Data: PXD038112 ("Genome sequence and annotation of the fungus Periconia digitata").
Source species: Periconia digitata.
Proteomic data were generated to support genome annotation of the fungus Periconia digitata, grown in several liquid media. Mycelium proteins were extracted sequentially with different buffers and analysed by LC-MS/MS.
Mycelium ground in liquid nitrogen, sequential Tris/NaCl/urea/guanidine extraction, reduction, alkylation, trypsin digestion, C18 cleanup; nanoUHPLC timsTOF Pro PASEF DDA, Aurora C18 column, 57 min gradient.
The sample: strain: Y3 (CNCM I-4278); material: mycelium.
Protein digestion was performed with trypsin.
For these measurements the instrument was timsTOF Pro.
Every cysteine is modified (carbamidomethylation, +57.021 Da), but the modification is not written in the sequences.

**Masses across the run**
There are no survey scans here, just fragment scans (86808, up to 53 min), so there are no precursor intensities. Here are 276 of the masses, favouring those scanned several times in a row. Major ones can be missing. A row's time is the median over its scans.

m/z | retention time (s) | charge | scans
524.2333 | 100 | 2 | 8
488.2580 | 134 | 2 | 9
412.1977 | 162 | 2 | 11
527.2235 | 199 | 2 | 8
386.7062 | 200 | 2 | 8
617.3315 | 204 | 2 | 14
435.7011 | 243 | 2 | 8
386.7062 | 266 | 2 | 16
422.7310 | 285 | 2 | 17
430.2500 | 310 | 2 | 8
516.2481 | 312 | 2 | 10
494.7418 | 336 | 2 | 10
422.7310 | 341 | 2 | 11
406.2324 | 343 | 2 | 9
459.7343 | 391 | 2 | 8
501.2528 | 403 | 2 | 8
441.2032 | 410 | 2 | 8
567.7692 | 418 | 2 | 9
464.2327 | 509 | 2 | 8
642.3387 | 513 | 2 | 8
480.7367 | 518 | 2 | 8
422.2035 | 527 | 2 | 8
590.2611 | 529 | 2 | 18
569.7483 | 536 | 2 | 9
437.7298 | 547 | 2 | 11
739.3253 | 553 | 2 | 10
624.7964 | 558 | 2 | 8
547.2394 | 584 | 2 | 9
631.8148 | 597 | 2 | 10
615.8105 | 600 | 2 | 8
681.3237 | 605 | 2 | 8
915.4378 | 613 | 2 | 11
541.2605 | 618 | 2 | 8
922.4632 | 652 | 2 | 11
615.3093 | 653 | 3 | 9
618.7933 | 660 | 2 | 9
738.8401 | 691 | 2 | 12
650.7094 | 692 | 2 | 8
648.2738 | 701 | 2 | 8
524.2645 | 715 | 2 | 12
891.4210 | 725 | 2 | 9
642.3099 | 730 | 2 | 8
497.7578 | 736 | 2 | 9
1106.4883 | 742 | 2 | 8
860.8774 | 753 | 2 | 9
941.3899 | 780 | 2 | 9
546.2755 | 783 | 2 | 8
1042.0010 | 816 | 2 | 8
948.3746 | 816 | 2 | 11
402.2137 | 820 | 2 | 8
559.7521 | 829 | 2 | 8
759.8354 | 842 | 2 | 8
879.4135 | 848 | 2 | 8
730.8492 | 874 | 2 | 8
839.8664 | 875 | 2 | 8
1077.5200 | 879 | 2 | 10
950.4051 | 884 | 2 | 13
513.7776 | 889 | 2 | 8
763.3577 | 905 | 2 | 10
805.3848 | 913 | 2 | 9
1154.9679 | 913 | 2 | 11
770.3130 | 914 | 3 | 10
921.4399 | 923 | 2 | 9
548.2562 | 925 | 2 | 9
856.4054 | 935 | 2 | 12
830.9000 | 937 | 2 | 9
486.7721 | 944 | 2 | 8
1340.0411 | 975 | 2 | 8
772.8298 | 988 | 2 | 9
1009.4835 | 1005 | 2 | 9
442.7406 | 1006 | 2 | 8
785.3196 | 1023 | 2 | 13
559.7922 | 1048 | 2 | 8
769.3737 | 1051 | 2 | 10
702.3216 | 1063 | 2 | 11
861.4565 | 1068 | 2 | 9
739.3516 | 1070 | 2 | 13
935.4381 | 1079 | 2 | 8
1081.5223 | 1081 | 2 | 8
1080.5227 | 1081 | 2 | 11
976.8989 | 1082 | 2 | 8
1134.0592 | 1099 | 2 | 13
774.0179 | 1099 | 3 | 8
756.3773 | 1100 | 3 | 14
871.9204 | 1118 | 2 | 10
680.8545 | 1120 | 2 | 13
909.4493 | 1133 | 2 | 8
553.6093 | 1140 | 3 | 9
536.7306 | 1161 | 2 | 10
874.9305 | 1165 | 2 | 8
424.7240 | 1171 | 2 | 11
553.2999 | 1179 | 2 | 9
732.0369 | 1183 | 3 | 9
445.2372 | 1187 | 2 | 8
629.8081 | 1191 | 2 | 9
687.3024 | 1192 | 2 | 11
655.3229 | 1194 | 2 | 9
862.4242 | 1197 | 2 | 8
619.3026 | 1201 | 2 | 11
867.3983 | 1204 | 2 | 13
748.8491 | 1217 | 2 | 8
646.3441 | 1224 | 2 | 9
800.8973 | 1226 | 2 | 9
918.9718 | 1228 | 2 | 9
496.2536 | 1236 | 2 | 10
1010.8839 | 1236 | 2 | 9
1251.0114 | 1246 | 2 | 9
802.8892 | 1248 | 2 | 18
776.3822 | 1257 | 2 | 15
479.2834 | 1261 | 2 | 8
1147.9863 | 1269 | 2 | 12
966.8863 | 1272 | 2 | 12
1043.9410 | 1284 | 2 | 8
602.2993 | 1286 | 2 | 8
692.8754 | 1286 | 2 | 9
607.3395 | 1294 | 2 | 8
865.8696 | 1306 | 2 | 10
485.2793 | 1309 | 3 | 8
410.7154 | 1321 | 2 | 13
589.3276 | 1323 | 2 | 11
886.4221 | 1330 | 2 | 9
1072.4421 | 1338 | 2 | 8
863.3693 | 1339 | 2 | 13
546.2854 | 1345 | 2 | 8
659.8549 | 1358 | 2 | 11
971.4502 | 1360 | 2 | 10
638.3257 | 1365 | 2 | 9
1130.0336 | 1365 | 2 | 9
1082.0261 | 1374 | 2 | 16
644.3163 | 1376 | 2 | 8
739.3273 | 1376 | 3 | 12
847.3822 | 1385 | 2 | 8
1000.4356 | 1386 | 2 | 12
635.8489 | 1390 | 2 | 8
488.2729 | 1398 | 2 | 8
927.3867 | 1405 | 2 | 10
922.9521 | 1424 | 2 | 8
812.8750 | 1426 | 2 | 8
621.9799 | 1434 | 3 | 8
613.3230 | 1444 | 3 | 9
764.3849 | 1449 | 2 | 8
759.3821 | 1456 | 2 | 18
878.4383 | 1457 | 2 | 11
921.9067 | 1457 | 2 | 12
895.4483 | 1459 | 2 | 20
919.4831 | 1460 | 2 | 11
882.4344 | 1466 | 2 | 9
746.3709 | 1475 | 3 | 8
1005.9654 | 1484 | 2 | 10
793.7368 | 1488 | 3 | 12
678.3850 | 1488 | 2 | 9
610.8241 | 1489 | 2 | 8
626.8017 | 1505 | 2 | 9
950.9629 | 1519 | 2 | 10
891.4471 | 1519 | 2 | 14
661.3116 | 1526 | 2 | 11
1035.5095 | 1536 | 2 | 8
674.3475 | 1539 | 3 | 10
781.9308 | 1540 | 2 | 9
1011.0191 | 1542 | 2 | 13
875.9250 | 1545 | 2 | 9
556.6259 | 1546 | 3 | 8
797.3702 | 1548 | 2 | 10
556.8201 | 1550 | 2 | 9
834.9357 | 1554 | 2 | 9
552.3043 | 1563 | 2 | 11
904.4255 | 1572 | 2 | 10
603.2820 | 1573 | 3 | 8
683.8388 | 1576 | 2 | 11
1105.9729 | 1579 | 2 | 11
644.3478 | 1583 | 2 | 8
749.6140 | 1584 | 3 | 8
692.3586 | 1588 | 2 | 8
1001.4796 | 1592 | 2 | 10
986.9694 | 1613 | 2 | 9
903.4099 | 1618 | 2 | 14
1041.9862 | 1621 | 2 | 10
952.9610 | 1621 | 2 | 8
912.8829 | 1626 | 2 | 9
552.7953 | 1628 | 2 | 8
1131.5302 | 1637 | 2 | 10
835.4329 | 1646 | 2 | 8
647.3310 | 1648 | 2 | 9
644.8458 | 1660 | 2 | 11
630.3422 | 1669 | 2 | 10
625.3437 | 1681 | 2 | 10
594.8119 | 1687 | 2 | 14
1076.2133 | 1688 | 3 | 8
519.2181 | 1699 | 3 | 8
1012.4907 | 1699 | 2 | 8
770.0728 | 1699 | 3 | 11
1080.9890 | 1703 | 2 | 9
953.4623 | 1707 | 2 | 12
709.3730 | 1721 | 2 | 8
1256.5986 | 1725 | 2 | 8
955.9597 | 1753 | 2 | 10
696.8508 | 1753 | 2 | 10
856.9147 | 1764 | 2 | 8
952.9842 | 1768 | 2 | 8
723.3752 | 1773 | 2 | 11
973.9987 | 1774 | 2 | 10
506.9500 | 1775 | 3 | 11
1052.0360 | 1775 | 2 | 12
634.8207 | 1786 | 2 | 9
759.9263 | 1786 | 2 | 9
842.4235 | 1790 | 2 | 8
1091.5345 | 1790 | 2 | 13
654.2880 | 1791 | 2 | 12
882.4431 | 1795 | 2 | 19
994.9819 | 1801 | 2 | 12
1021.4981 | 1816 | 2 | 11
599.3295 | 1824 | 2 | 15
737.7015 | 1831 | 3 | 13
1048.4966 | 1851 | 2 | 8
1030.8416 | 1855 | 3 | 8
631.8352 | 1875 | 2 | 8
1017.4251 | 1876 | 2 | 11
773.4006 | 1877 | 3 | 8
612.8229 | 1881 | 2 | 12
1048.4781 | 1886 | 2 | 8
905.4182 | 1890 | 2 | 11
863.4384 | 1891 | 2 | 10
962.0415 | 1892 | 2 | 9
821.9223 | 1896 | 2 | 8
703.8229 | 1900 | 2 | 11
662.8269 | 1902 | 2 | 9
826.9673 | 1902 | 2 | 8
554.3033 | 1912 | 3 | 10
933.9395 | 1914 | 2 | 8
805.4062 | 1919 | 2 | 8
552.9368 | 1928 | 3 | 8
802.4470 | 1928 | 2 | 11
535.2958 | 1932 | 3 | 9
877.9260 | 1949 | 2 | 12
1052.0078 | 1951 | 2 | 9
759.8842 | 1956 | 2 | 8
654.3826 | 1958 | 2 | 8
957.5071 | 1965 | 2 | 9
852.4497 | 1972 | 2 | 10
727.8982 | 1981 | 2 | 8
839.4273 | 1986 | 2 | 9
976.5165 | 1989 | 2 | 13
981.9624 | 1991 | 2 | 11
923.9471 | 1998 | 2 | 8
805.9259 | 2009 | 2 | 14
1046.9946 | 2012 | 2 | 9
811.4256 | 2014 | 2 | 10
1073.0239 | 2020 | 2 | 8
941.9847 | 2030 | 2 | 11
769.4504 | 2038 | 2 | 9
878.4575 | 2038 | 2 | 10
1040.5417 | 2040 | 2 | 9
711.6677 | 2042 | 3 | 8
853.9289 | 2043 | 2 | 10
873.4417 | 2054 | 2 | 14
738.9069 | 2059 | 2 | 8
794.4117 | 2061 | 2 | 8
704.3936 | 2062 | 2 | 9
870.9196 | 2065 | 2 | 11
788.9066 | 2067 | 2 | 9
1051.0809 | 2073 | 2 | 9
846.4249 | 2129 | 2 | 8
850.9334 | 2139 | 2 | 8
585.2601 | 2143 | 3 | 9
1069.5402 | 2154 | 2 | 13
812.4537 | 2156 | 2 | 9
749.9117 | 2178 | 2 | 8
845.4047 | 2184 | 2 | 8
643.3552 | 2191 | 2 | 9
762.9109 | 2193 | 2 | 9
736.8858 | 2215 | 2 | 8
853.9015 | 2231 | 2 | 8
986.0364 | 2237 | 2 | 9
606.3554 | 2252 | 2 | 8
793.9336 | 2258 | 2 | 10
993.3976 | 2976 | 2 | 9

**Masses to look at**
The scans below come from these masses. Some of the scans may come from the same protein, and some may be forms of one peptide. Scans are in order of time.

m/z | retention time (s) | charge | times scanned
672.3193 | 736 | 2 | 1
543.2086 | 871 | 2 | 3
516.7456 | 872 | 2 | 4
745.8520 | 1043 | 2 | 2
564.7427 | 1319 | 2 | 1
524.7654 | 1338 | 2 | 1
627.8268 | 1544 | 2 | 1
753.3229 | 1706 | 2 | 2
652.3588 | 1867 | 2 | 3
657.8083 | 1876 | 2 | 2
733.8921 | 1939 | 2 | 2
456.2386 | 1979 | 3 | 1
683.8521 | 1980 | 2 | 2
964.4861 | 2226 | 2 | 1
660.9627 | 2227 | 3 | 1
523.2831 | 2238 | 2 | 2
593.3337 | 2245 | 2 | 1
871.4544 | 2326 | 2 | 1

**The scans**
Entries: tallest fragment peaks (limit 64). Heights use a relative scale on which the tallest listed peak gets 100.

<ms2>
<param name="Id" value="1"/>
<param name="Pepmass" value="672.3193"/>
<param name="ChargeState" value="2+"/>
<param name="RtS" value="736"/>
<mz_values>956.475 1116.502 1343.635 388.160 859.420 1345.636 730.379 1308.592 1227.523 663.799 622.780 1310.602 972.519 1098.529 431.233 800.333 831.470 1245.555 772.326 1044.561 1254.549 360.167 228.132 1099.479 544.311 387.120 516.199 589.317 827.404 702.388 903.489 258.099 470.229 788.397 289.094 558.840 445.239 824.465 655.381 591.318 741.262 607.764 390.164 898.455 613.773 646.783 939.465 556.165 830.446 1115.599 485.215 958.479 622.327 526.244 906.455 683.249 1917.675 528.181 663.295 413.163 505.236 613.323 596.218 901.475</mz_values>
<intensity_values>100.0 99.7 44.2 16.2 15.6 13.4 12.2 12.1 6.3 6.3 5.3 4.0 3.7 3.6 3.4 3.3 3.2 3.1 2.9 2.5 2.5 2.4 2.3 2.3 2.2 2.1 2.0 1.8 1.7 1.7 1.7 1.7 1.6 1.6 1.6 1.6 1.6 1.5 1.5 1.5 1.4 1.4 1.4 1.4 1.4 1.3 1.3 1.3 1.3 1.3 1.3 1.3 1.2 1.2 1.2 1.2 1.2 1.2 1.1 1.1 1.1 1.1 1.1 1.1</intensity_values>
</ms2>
Assignment: VQCPEGELQQR (firm, 99%)
Fragment assignments:
228.132	b2
289.094	int(QC)
360.167	a3
388.160	b3
413.163	int(PEGE)
431.233	y3
470.229	y8-NH3^2+
485.215	b4
526.244	int(PEGEL)
544.311	y4
613.773	y10-H2O^2+
622.780	y10^2+
663.799	p-NH3^2+
730.379	y6
859.420	y7
956.475	y8
1099.479	y9-NH3
1116.502	y9
1227.523	y10-NH3
1343.635	p

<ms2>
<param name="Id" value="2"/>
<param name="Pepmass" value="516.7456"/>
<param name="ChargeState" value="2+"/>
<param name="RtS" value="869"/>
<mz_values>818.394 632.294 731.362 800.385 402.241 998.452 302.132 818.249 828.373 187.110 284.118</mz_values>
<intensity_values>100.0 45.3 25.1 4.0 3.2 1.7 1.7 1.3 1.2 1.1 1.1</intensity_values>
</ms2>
Assignment: DVSVDDVQR (firm, 99%)
Fragment assignments:
284.118	b3-H2O
302.132	b3
402.241	y3
632.294	y5
731.362	y6
800.385	y7-H2O
818.394	y7

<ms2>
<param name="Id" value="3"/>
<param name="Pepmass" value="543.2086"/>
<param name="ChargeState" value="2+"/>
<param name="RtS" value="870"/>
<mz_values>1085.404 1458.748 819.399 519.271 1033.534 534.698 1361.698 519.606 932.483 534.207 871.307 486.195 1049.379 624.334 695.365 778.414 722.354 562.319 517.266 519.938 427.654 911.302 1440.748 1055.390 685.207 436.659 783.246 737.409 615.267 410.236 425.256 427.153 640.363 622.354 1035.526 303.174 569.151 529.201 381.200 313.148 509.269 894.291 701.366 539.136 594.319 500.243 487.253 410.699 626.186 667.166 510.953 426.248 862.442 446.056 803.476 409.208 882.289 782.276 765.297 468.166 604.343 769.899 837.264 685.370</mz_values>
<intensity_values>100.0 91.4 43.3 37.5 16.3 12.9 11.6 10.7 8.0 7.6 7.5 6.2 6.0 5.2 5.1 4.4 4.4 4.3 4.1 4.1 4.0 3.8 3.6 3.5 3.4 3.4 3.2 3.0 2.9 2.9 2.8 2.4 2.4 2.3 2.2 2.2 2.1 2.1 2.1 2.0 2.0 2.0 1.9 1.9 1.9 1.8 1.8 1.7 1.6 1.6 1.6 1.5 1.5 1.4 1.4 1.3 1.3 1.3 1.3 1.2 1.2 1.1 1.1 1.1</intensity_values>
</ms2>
Assignment: no reliable match

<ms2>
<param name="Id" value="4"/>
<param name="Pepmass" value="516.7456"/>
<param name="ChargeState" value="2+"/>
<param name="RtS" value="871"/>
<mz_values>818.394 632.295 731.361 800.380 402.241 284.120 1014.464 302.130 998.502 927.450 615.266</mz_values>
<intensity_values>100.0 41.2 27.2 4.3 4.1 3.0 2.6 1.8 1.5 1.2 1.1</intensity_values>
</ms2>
The same precursor as scan 2 and at about the same time. The peaks in common include that scan's b3, y3, y5, y6 and y7.
Assignment: DVSVDDVQR (firm, 99%)
Fragment assignments:
284.120	b3-H2O
302.130	b3
402.241	y3
615.266	y5-NH3
632.295	y5
731.361	y6
800.380	y7-H2O
818.394	y7

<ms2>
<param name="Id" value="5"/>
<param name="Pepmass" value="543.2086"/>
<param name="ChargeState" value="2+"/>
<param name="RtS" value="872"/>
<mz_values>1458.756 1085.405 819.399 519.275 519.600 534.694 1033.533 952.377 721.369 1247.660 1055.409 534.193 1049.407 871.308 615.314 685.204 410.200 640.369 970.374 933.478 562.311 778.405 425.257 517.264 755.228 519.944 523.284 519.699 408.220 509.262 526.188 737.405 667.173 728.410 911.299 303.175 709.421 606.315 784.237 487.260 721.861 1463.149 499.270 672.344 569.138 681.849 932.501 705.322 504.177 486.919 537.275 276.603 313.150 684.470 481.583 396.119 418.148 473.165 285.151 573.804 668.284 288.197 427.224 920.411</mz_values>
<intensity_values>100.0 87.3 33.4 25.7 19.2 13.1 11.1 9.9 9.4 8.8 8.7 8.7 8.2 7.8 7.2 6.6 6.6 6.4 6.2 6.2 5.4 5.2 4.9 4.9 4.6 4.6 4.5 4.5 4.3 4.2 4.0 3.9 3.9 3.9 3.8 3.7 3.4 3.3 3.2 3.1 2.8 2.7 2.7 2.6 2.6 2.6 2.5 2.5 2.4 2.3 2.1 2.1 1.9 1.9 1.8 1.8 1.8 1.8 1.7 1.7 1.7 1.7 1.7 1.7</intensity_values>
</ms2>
Assignment: DVSVDDVQR with an iron(III) ion in place of three protons (+52.911 Da); the site is not settled (tentative, 40%)
Fragment assignments:
303.175	y2
517.264	y4
534.193	p-H2O^2+
534.694	p-NH3^2+
569.138	b5
685.204	y5
871.308	y7
911.299	b8
970.374	y8
1085.405	p

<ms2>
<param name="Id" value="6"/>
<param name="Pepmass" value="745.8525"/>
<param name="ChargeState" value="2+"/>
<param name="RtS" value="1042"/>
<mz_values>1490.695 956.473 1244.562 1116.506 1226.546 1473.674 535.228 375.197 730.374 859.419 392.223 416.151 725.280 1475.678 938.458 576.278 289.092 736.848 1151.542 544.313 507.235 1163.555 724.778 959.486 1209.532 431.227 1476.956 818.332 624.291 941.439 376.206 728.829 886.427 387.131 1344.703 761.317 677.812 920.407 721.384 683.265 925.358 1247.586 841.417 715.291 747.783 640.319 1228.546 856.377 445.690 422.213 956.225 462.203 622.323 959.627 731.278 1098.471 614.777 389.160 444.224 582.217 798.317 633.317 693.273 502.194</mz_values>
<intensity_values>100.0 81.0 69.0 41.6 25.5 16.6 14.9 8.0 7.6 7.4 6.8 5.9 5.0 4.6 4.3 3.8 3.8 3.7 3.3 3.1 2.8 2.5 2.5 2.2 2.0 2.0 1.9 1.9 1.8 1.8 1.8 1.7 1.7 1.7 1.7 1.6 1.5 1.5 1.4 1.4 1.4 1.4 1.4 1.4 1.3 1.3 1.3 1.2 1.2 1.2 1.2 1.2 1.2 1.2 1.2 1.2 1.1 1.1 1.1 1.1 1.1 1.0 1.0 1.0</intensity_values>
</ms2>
Relative to scan 1, this peptide measures about 147.07 Da heavier. Shared peaks include scan 1's y3, y4, y6, y7, y8 and y9. Shifted by that mass: scan 1's b2 to 375.197 (b3 here), b3 to 535.228 (b4 here).
Assignment: FVQCPEGELQQR (firm, 99%)
Fragment assignments:
289.092	int(QC)
375.197	b3
387.131	int(CPE)
431.227	y3
507.235	a4
535.228	b4
544.313	y4
730.374	y6
736.848	p-H2O^2+
761.317	b6
818.332	b7
841.417	y7-H2O
859.419	y7
938.458	y8-H2O
956.473	y8
1098.471	y9-H2O
1116.506	y9
1226.546	y10-H2O
1244.562	y10
1490.695	p

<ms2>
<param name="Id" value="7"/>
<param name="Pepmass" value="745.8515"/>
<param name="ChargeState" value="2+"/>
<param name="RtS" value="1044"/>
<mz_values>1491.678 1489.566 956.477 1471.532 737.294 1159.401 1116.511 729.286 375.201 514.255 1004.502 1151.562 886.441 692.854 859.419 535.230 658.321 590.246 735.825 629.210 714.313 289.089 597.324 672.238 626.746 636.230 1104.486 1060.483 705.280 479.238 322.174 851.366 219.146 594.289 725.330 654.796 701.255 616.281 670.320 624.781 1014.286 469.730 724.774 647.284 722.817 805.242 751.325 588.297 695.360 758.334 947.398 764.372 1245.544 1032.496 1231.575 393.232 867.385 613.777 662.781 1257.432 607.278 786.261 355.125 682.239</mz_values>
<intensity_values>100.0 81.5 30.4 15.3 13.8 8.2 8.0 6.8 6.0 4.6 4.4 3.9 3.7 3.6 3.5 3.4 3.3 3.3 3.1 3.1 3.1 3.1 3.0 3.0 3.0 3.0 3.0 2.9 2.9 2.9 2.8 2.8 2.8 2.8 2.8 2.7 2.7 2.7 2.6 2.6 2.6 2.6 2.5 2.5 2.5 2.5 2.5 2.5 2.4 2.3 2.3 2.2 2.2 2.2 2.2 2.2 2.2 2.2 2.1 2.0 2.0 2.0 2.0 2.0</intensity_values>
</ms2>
Same precursor as scan 6 and at about the same time. Recurring here: scan 6's b3, b4, y7, y8 and y9.
Assignment: FVQCPEGELQQR (good, 90%)
Fragment assignments:
219.146	a2
375.201	b3
469.730	y8-H2O^2+
535.230	b4
613.777	y10-H2O^2+
859.419	y7
947.398	b8
956.477	y8
1060.483	b9
1116.511	y9

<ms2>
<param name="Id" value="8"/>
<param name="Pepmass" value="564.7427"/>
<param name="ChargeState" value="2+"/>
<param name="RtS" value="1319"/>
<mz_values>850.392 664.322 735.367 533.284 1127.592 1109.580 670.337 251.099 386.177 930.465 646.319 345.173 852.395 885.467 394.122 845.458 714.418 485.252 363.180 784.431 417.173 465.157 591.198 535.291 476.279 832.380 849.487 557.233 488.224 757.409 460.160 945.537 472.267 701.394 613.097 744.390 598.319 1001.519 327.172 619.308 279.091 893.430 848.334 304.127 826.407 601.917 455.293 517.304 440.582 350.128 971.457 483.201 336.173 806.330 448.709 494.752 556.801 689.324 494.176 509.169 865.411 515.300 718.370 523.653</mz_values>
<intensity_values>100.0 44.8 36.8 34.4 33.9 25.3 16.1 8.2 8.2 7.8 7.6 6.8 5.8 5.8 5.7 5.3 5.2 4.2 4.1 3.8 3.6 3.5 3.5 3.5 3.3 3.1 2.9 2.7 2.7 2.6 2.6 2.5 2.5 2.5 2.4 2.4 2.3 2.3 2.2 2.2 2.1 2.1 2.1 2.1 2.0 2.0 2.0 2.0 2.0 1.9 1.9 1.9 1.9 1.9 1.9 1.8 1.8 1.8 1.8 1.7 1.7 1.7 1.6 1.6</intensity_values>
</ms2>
Assignment: DYDAMGIDTK (firm, 99%)
Fragment assignments:
251.099	a2
279.091	b2
345.173	y3-H2O
363.180	y3
394.122	b3
465.157	b4
476.279	y4
533.284	y5
646.319	y6-H2O
664.322	y6
735.367	y7
832.380	y8-H2O
850.392	y8

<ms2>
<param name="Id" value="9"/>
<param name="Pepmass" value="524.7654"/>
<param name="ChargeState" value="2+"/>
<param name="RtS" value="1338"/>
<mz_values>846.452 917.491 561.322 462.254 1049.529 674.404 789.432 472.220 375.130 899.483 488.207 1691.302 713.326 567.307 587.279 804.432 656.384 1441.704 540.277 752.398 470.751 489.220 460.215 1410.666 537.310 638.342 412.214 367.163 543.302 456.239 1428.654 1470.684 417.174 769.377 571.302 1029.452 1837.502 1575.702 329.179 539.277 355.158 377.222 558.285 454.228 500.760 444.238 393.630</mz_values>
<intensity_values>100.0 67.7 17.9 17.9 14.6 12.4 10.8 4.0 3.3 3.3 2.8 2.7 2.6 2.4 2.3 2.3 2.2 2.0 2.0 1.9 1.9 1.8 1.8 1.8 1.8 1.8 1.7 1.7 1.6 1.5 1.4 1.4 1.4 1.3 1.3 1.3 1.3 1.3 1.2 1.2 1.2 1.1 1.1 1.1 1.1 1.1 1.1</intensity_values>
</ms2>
Assignment: MAGDIVSIDK (firm, 99%)
Fragment assignments:
375.130	b4
462.254	y4
561.322	y5
587.279	b6
674.404	y6
789.432	y7
846.452	y8
899.483	y9-H2O
917.491	y9

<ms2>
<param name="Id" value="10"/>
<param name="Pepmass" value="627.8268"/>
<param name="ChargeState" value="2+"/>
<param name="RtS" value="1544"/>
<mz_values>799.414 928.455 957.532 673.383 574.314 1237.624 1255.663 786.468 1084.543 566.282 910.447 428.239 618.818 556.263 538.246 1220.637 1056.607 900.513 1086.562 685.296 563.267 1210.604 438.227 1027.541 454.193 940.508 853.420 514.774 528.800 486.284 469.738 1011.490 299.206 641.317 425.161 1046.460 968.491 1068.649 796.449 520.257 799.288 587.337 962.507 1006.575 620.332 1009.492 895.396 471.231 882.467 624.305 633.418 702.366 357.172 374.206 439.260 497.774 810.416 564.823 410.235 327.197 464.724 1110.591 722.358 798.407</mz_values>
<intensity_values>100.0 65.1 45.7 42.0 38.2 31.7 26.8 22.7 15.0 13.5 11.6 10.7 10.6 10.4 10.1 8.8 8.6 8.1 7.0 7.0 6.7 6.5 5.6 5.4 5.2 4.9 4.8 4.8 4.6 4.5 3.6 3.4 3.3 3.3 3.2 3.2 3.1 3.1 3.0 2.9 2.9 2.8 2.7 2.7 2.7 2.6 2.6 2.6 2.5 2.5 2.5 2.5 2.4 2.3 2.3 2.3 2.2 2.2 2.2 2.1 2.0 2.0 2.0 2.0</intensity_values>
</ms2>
Assignment: GLGVEPDTLEPK (firm, 99%)
Fragment assignments:
299.206	a4
327.197	b4
438.227	b5-H2O
464.724	y8^2+
486.284	y4
587.337	y5
618.818	p-H2O^2+
702.366	y6
799.414	y7
882.467	b9
910.447	y8-H2O
928.455	y8
1011.490	b10
1027.541	y9
1084.543	y10

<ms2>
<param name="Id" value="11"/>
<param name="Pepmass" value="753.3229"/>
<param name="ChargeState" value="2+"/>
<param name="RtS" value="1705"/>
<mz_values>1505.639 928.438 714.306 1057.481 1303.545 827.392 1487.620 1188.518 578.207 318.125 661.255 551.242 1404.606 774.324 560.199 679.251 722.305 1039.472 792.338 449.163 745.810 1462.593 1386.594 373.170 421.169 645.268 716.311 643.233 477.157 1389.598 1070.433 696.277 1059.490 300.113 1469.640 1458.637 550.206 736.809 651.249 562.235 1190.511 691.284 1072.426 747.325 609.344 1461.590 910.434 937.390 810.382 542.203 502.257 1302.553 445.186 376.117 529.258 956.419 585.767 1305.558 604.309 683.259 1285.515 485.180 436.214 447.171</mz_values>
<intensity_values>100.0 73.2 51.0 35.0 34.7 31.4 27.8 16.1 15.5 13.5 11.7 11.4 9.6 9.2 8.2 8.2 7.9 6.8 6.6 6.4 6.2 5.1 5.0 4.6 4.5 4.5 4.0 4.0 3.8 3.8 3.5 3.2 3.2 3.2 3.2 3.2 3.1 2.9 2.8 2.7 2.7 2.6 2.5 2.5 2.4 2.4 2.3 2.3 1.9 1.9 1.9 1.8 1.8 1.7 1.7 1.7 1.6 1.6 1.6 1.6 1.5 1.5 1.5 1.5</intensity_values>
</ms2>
Assignment: TTDMETIYDMGTK (firm, 99%)
Fragment assignments:
300.113	b3-H2O
318.125	b3
376.117	int(DME)
421.169	a4
436.214	y4
449.163	b4
551.242	y5
560.199	b5-H2O
578.207	b5
585.767	y10-H2O^2+
661.255	b6-H2O
679.251	b6
714.306	y6
774.324	b7-H2O
792.338	b7
827.392	y7
910.434	y8-H2O
928.438	y8
937.390	b8-H2O
1039.472	y9-H2O
1057.481	y9
1070.433	b9
1188.518	y10
1285.515	y11-H2O
1303.545	y11
1386.594	y12-H2O
1404.606	y12
1505.639	p

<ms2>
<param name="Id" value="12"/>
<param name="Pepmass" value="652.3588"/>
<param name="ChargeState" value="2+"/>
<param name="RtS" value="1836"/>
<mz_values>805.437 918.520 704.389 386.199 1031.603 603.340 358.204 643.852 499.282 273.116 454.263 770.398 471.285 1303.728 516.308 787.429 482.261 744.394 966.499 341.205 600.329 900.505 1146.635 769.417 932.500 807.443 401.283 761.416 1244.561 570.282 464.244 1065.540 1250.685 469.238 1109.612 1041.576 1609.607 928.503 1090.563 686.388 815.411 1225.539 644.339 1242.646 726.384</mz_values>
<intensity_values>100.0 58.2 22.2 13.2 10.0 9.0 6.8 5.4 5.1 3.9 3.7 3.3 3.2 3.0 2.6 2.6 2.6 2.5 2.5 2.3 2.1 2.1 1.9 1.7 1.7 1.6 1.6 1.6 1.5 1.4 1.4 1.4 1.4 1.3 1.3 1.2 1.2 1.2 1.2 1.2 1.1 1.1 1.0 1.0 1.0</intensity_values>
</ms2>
Assignment: ASNLITTSDLLR (firm, 99%)
Fragment assignments:
273.116	b3
358.204	a4
386.199	b4
401.283	y3
471.285	a5
482.261	b5-NH3
499.282	b5
516.308	y4
600.329	b6
603.340	y5
704.389	y6
770.398	b8-H2O
787.429	y7-H2O
805.437	y7
900.505	y8-H2O
918.520	y8
1031.603	y9

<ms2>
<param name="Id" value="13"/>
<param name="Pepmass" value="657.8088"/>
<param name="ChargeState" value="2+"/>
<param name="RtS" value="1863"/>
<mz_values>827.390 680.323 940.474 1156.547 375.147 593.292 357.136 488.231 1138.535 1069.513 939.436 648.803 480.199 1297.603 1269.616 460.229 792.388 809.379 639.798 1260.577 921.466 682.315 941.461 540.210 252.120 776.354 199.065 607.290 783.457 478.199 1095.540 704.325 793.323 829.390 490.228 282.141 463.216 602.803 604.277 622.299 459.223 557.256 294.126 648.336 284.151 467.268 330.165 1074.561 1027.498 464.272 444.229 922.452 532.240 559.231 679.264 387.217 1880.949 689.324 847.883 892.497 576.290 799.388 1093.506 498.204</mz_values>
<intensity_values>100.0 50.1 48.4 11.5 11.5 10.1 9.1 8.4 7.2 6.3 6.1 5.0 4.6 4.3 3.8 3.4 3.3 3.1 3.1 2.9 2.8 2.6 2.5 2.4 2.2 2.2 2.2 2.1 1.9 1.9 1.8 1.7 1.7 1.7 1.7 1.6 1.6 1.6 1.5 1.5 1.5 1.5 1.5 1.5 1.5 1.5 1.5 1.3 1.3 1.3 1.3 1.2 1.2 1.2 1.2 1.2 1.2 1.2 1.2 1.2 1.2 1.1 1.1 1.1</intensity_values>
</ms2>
Assignment: ASSEIFSLDMSK (firm, 99%)
Fragment assignments:
330.165	int(SEI)
357.136	b4-H2O
375.147	b4
463.216	int(FSLD)
488.231	b5
593.292	y5
648.803	p-H2O^2+
680.323	y6
704.325	b7-H2O
809.379	y7-H2O
827.390	y7
940.474	y8
1069.513	y9
1138.535	y10-H2O
1156.547	y10

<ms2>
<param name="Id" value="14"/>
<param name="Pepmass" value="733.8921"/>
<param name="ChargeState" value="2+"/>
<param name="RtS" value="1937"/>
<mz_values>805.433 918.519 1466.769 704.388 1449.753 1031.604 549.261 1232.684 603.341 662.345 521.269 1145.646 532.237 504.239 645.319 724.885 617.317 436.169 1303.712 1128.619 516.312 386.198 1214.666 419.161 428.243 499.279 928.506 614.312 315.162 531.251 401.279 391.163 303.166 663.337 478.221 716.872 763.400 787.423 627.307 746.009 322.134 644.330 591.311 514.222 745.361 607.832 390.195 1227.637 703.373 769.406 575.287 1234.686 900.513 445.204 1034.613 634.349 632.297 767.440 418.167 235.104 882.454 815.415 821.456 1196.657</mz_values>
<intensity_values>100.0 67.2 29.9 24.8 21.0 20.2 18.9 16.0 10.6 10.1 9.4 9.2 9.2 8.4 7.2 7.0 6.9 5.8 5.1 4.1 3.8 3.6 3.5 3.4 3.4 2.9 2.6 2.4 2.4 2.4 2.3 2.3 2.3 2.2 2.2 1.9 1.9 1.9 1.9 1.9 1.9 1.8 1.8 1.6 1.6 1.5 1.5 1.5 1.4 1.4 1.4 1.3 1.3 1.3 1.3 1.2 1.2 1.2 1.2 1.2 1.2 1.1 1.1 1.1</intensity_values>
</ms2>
Against scan 12, the neutral mass is about 163.07 Da heavier. Shared peaks include that scan's y3, y4, y5, y6, y7, y8 and y9. Shifted by that mass: scan 12's b4 to 549.261 (b5 here), b5 to 662.345 (b6 here), b6 to 763.400 (b7 here).
Assignment: YASNLITTSDLLR (firm, 99%)
Fragment assignments:
235.104	b2
315.162	int(SNL)
322.134	b3
386.198	int(ASNL)
401.279	y3
418.167	b4-H2O
499.279	y4-NH3
516.312	y4
521.269	a5
531.251	b5-H2O
532.237	b5-NH3
549.261	b5
603.341	y5
607.832	y11-H2O^2+
634.349	a6
644.330	b6-H2O
645.319	b6-NH3
662.345	b6
704.388	y6
724.885	p-H2O^2+
763.400	b7
787.423	y7-H2O
805.433	y7
900.513	y8-H2O
918.519	y8
1031.604	y9
1128.619	y10-NH3
1145.646	y10
1214.666	y11-H2O
1232.684	y11
1303.712	y12
1466.769	p

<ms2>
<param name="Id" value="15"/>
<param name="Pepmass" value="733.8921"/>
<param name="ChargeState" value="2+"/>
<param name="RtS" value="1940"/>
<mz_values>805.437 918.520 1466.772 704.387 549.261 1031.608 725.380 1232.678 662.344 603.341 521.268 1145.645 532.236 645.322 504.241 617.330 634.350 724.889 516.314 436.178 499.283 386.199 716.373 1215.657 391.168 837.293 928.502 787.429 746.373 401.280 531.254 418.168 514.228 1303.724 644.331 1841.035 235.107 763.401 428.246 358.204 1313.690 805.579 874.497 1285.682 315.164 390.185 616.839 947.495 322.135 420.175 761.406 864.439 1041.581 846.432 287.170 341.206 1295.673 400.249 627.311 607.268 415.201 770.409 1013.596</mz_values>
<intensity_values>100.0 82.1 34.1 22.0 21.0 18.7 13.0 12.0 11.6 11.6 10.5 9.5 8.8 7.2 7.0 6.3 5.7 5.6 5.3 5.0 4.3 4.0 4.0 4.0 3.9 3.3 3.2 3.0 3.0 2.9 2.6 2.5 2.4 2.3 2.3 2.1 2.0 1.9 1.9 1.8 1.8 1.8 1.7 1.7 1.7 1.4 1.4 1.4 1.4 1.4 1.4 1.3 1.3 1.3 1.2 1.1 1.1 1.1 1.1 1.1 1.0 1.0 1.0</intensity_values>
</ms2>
The same precursor as scan 14 and at about the same time. The peaks in common include scan 14's y5, y6, y7, y8, y9, y10, y11 and y12.
Assignment: YASNLITTSDLLR (firm, 99%)
Fragment assignments:
235.107	b2
315.164	int(SNL)
322.135	b3
386.199	int(ASNL)
401.280	y3
418.168	b4-H2O
428.246	int(SNLI)
436.178	b4
499.283	y4-NH3
516.314	y4
521.268	a5
531.254	b5-H2O
532.236	b5-NH3
549.261	b5
603.341	y5
616.839	y11^2+
634.350	a6
644.331	b6-H2O
645.322	b6-NH3
662.344	b6
704.387	y6
724.889	p-H2O^2+
725.380	p-NH3^2+
746.373	b7-NH3
763.401	b7
787.429	y7-H2O
805.437	y7
846.432	b8-H2O
864.439	b8
918.520	y8
1013.596	y9-H2O
1031.608	y9
1145.645	y10
1215.657	y11-NH3
1232.678	y11
1285.682	y12-H2O
1303.724	y12
1466.772	p

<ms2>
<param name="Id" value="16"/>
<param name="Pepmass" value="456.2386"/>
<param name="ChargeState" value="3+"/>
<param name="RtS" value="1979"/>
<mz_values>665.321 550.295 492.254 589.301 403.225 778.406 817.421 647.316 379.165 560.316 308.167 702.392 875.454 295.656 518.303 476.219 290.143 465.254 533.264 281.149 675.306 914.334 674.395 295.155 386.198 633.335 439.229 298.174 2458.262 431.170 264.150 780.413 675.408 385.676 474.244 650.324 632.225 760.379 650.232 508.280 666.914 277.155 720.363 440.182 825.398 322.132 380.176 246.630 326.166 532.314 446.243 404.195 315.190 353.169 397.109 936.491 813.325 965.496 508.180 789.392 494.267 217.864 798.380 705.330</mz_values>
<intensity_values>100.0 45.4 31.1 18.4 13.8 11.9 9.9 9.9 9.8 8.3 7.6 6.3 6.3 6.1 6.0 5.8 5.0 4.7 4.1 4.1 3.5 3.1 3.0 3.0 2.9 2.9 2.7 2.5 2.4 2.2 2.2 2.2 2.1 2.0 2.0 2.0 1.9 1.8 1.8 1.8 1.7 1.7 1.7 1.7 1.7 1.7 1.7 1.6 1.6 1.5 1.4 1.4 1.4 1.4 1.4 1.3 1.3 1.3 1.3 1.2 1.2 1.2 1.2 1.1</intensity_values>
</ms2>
Assignment: SPHGLPLDFLDR (firm, 99%)
Fragment assignments:
246.630	b5^2+
290.143	y2
295.155	b6^2+
308.167	int(HGL)
326.166	int(PLD)
379.165	b4
386.198	y3-NH3
403.225	y3
474.244	b5-H2O
492.254	b5
533.264	y4-NH3
550.295	y4
589.301	b6
647.316	y5-H2O
665.321	y5
674.395	a7
702.392	b7
760.379	y6-H2O
778.406	y6
817.421	b8
875.454	y7

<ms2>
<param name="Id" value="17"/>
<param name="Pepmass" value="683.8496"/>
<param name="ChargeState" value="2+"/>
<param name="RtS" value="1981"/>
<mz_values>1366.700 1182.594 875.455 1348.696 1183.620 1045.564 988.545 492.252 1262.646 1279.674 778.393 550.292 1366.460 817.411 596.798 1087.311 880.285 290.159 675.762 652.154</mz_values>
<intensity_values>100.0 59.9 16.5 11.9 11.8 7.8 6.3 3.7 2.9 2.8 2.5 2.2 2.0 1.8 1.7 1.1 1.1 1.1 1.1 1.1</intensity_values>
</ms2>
The same neutral mass as scan 16, at another charge and at about the same time. Recurring here: that scan's b5, b8, y4, y6 and y7.
Assignment: SPHGLPLDFLDR (firm, 99%)
Fragment assignments:
492.252	b5
550.292	y4
596.798	b11^2+
778.393	y6
817.411	b8
875.455	y7
988.545	y8
1045.564	y9
1262.646	y11-NH3
1279.674	y11
1366.700	p

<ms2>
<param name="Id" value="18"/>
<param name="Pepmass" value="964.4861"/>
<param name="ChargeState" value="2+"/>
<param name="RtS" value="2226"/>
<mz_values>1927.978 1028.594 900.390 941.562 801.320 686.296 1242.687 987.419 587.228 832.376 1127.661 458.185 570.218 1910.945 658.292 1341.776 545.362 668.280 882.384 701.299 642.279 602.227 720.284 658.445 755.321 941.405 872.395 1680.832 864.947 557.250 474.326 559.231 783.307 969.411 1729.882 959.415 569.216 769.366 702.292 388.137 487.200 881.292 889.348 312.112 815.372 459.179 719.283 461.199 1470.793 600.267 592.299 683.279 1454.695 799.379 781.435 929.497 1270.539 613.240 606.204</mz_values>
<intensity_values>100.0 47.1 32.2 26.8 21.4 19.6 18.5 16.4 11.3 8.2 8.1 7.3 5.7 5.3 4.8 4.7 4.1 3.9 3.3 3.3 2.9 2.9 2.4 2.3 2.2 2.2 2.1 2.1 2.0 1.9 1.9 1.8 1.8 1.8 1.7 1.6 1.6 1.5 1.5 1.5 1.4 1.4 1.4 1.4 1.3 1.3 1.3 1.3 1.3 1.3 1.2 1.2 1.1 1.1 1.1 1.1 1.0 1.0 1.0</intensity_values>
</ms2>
Assignment: AQEEEVDVSPDALALLTK (firm, 99%)
Fragment assignments:
458.185	b4
474.326	y4
487.200	int(EEEV)
545.362	y5
559.231	a5
569.216	b5-H2O
587.228	b5
658.445	y6
668.280	b6-H2O
686.296	b6
783.307	b7-H2O
801.320	b7
864.947	y16^2+
872.395	a8
882.384	b8-H2O
900.390	b8
941.562	y9
969.411	b9-H2O
987.419	b9
1028.594	y10
1127.661	y11
1242.687	y12
1270.539	b12
1470.793	y14
1680.832	b16
1927.978	p

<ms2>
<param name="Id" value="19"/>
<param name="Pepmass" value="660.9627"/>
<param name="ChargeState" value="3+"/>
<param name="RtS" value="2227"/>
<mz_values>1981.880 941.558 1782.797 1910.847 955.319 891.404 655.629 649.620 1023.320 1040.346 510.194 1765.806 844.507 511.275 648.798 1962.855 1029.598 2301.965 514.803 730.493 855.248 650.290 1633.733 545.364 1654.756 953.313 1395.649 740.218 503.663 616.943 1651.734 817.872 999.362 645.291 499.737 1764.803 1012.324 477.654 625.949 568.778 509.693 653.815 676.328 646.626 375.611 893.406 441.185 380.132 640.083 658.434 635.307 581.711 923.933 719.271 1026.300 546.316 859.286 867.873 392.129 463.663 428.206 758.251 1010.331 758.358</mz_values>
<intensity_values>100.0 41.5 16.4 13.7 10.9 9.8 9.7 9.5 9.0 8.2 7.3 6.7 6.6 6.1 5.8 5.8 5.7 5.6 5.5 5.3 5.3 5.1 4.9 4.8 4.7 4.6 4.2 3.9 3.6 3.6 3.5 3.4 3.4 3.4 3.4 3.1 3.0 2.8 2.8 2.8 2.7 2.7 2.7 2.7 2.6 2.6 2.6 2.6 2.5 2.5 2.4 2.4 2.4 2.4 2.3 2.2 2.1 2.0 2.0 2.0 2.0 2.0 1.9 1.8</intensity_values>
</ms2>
Assignment: AQEEEVDVSPDALALLTK, carrying an iron(III) ion in place of three protons (+52.911 Da) at an undetermined site (tentative, 40%)
Fragment assignments:
514.803	y10^2+
545.364	y5
817.872	y15-H2O^2+
844.507	y8
891.404	y16^2+
941.558	y9
953.313	b8
1023.320	b9-NH3
1040.346	b9
1764.803	y16-NH3

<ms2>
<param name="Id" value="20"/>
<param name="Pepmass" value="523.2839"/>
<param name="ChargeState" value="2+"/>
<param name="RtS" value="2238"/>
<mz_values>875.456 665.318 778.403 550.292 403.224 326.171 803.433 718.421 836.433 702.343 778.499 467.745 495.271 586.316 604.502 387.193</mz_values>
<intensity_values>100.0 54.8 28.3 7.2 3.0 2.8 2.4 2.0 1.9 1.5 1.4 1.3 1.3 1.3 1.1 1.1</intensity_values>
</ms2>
Compared with scan 17, this peptide measures about 321.13 Da lighter. The peaks in common include scan 17's y4, y6 and y7.
Assignment: GLPLDFLDR (firm, 99%)
Fragment assignments:
403.224	y3
550.292	y4
586.316	int(PLDFL)
665.318	y5
778.403	y6
875.456	y7

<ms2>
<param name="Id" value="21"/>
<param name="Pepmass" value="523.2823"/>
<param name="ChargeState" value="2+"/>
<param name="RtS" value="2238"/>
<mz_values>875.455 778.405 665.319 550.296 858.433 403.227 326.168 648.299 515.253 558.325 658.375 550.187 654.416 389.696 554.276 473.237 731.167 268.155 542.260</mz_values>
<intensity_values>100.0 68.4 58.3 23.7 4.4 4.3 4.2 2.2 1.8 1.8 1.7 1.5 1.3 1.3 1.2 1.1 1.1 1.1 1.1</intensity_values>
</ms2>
Same precursor as scan 20 and at about the same time. Recurring here: scan 20's y3, y4, y5, y6 and y7.
Assignment: GLPLDFLDR (firm, 99%)
Fragment assignments:
326.168	int(PLD)
403.227	y3
473.237	int(PLDF)
550.296	y4
648.299	y5-NH3
665.319	y5
778.405	y6
858.433	y7-NH3
875.455	y7

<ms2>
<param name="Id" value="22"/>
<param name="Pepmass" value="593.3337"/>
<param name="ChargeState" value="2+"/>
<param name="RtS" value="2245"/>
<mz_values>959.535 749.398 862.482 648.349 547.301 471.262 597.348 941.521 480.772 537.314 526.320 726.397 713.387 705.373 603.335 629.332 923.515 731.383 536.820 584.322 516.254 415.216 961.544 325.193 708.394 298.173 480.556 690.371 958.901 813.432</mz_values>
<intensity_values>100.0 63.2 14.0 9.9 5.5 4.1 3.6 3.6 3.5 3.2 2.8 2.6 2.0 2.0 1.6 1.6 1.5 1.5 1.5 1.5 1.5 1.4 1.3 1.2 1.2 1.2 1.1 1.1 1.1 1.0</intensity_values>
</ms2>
Assignment: [+42.0106]-ALPITTIAESK (firm, 99%)
Fragment assignments:
415.216	int(TIAE)
471.262	y9-H2O^2+
526.320	int(PITTI)
536.820	y10^2+
547.301	y5
584.322	p-H2O^2+
648.349	y6
731.383	y7-H2O
749.398	y7
862.482	y8
941.521	y9-H2O
959.535	y9

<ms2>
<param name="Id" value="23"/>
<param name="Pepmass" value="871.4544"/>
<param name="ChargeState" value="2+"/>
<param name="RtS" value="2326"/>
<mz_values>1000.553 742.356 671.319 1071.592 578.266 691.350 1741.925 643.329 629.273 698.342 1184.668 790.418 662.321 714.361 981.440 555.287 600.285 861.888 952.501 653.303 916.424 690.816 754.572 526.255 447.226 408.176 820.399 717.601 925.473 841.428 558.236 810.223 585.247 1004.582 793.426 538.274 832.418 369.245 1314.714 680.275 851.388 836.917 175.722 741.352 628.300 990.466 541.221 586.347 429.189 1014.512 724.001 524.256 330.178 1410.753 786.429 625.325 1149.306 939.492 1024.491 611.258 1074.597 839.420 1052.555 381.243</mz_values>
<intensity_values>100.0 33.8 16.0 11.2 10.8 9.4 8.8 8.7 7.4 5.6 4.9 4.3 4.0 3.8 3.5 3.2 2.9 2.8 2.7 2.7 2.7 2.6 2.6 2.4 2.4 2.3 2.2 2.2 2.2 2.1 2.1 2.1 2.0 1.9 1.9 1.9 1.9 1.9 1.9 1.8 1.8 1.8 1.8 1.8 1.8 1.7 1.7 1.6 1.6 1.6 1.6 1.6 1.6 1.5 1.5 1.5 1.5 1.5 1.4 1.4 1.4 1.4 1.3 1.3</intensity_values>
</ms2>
Assignment: ALEDELAPIVIMASNR (firm, 99%)
Fragment assignments:
447.226	y4
558.236	b5
578.266	y5
643.329	a6
653.303	b6-H2O
671.319	b6
691.350	y6
714.361	a7
742.356	b7
790.418	y7
1000.553	y9
1071.592	y10
1184.668	y11

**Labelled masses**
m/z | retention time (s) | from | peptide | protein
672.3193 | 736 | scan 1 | VQCPEGELQQR | RuvB-like helicase (A0A9W4UEV0)
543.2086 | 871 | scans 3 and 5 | DVSVDDVQR with an iron(III) ion in place of three protons (+52.911 Da) (unlocalised) (only a guess) | RuvB-like helicase (A0A9W4UEV0), if the peptide is right
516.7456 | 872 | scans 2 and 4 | DVSVDDVQR | RuvB-like helicase (A0A9W4UEV0)
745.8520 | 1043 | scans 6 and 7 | FVQCPEGELQQR | RuvB-like helicase (A0A9W4UEV0)
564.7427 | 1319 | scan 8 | DYDAMGIDTK | RuvB-like helicase (A0A9W4UEV0)
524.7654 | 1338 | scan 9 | MAGDIVSIDK | RuvB-like helicase (A0A9W4UEV0)
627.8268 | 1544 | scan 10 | GLGVEPDTLEPK | RuvB-like helicase (A0A9W4UEV0)
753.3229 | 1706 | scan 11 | TTDMETIYDMGTK | RuvB-like helicase (A0A9W4UEV0)
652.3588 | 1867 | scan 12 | ASNLITTSDLLR | RuvB-like helicase (A0A9W4UEV0)
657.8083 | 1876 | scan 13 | ASSEIFSLDMSK | RuvB-like helicase (A0A9W4UEV0)
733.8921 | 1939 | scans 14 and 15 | YASNLITTSDLLR | RuvB-like helicase (A0A9W4UEV0)
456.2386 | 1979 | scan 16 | SPHGLPLDFLDR | RuvB-like helicase (A0A9W4UEV0)
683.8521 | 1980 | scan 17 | SPHGLPLDFLDR | RuvB-like helicase (A0A9W4UEV0)
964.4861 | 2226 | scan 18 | AQEEEVDVSPDALALLTK | RuvB-like helicase (A0A9W4UEV0)
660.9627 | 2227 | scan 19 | AQEEEVDVSPDALALLTK + an iron(III) ion in place of three protons (+52.911 Da) (site open) (only a guess) | RuvB-like helicase (A0A9W4UEV0), if the peptide is right
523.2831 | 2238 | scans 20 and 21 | GLPLDFLDR | RuvB-like helicase (A0A9W4UEV0)
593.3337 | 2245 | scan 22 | [+42.0106]-ALPITTIAESK | RuvB-like helicase (A0A9W4UEV0)
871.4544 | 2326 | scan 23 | ALEDELAPIVIMASNR | RuvB-like helicase (A0A9W4UEV0)

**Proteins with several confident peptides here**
- Scans 1, 2, 4, 6, 7, 8, 9, 10, 11, 12, 13, 14, 15, 16, 17, 18, 20, 21, 22 and 23: 15 peptides of RuvB-like helicase (PDIGIT_LOCUS6765, A0A9W4UEV0). These scans cover residues 2-12, 28-39, 103-114, 163-175, 186-195, 212-233, 313-328, 340-351, 373-390, 399-411 and 418-426 of its 469 residues. Scans 5 and 19 may belong here too.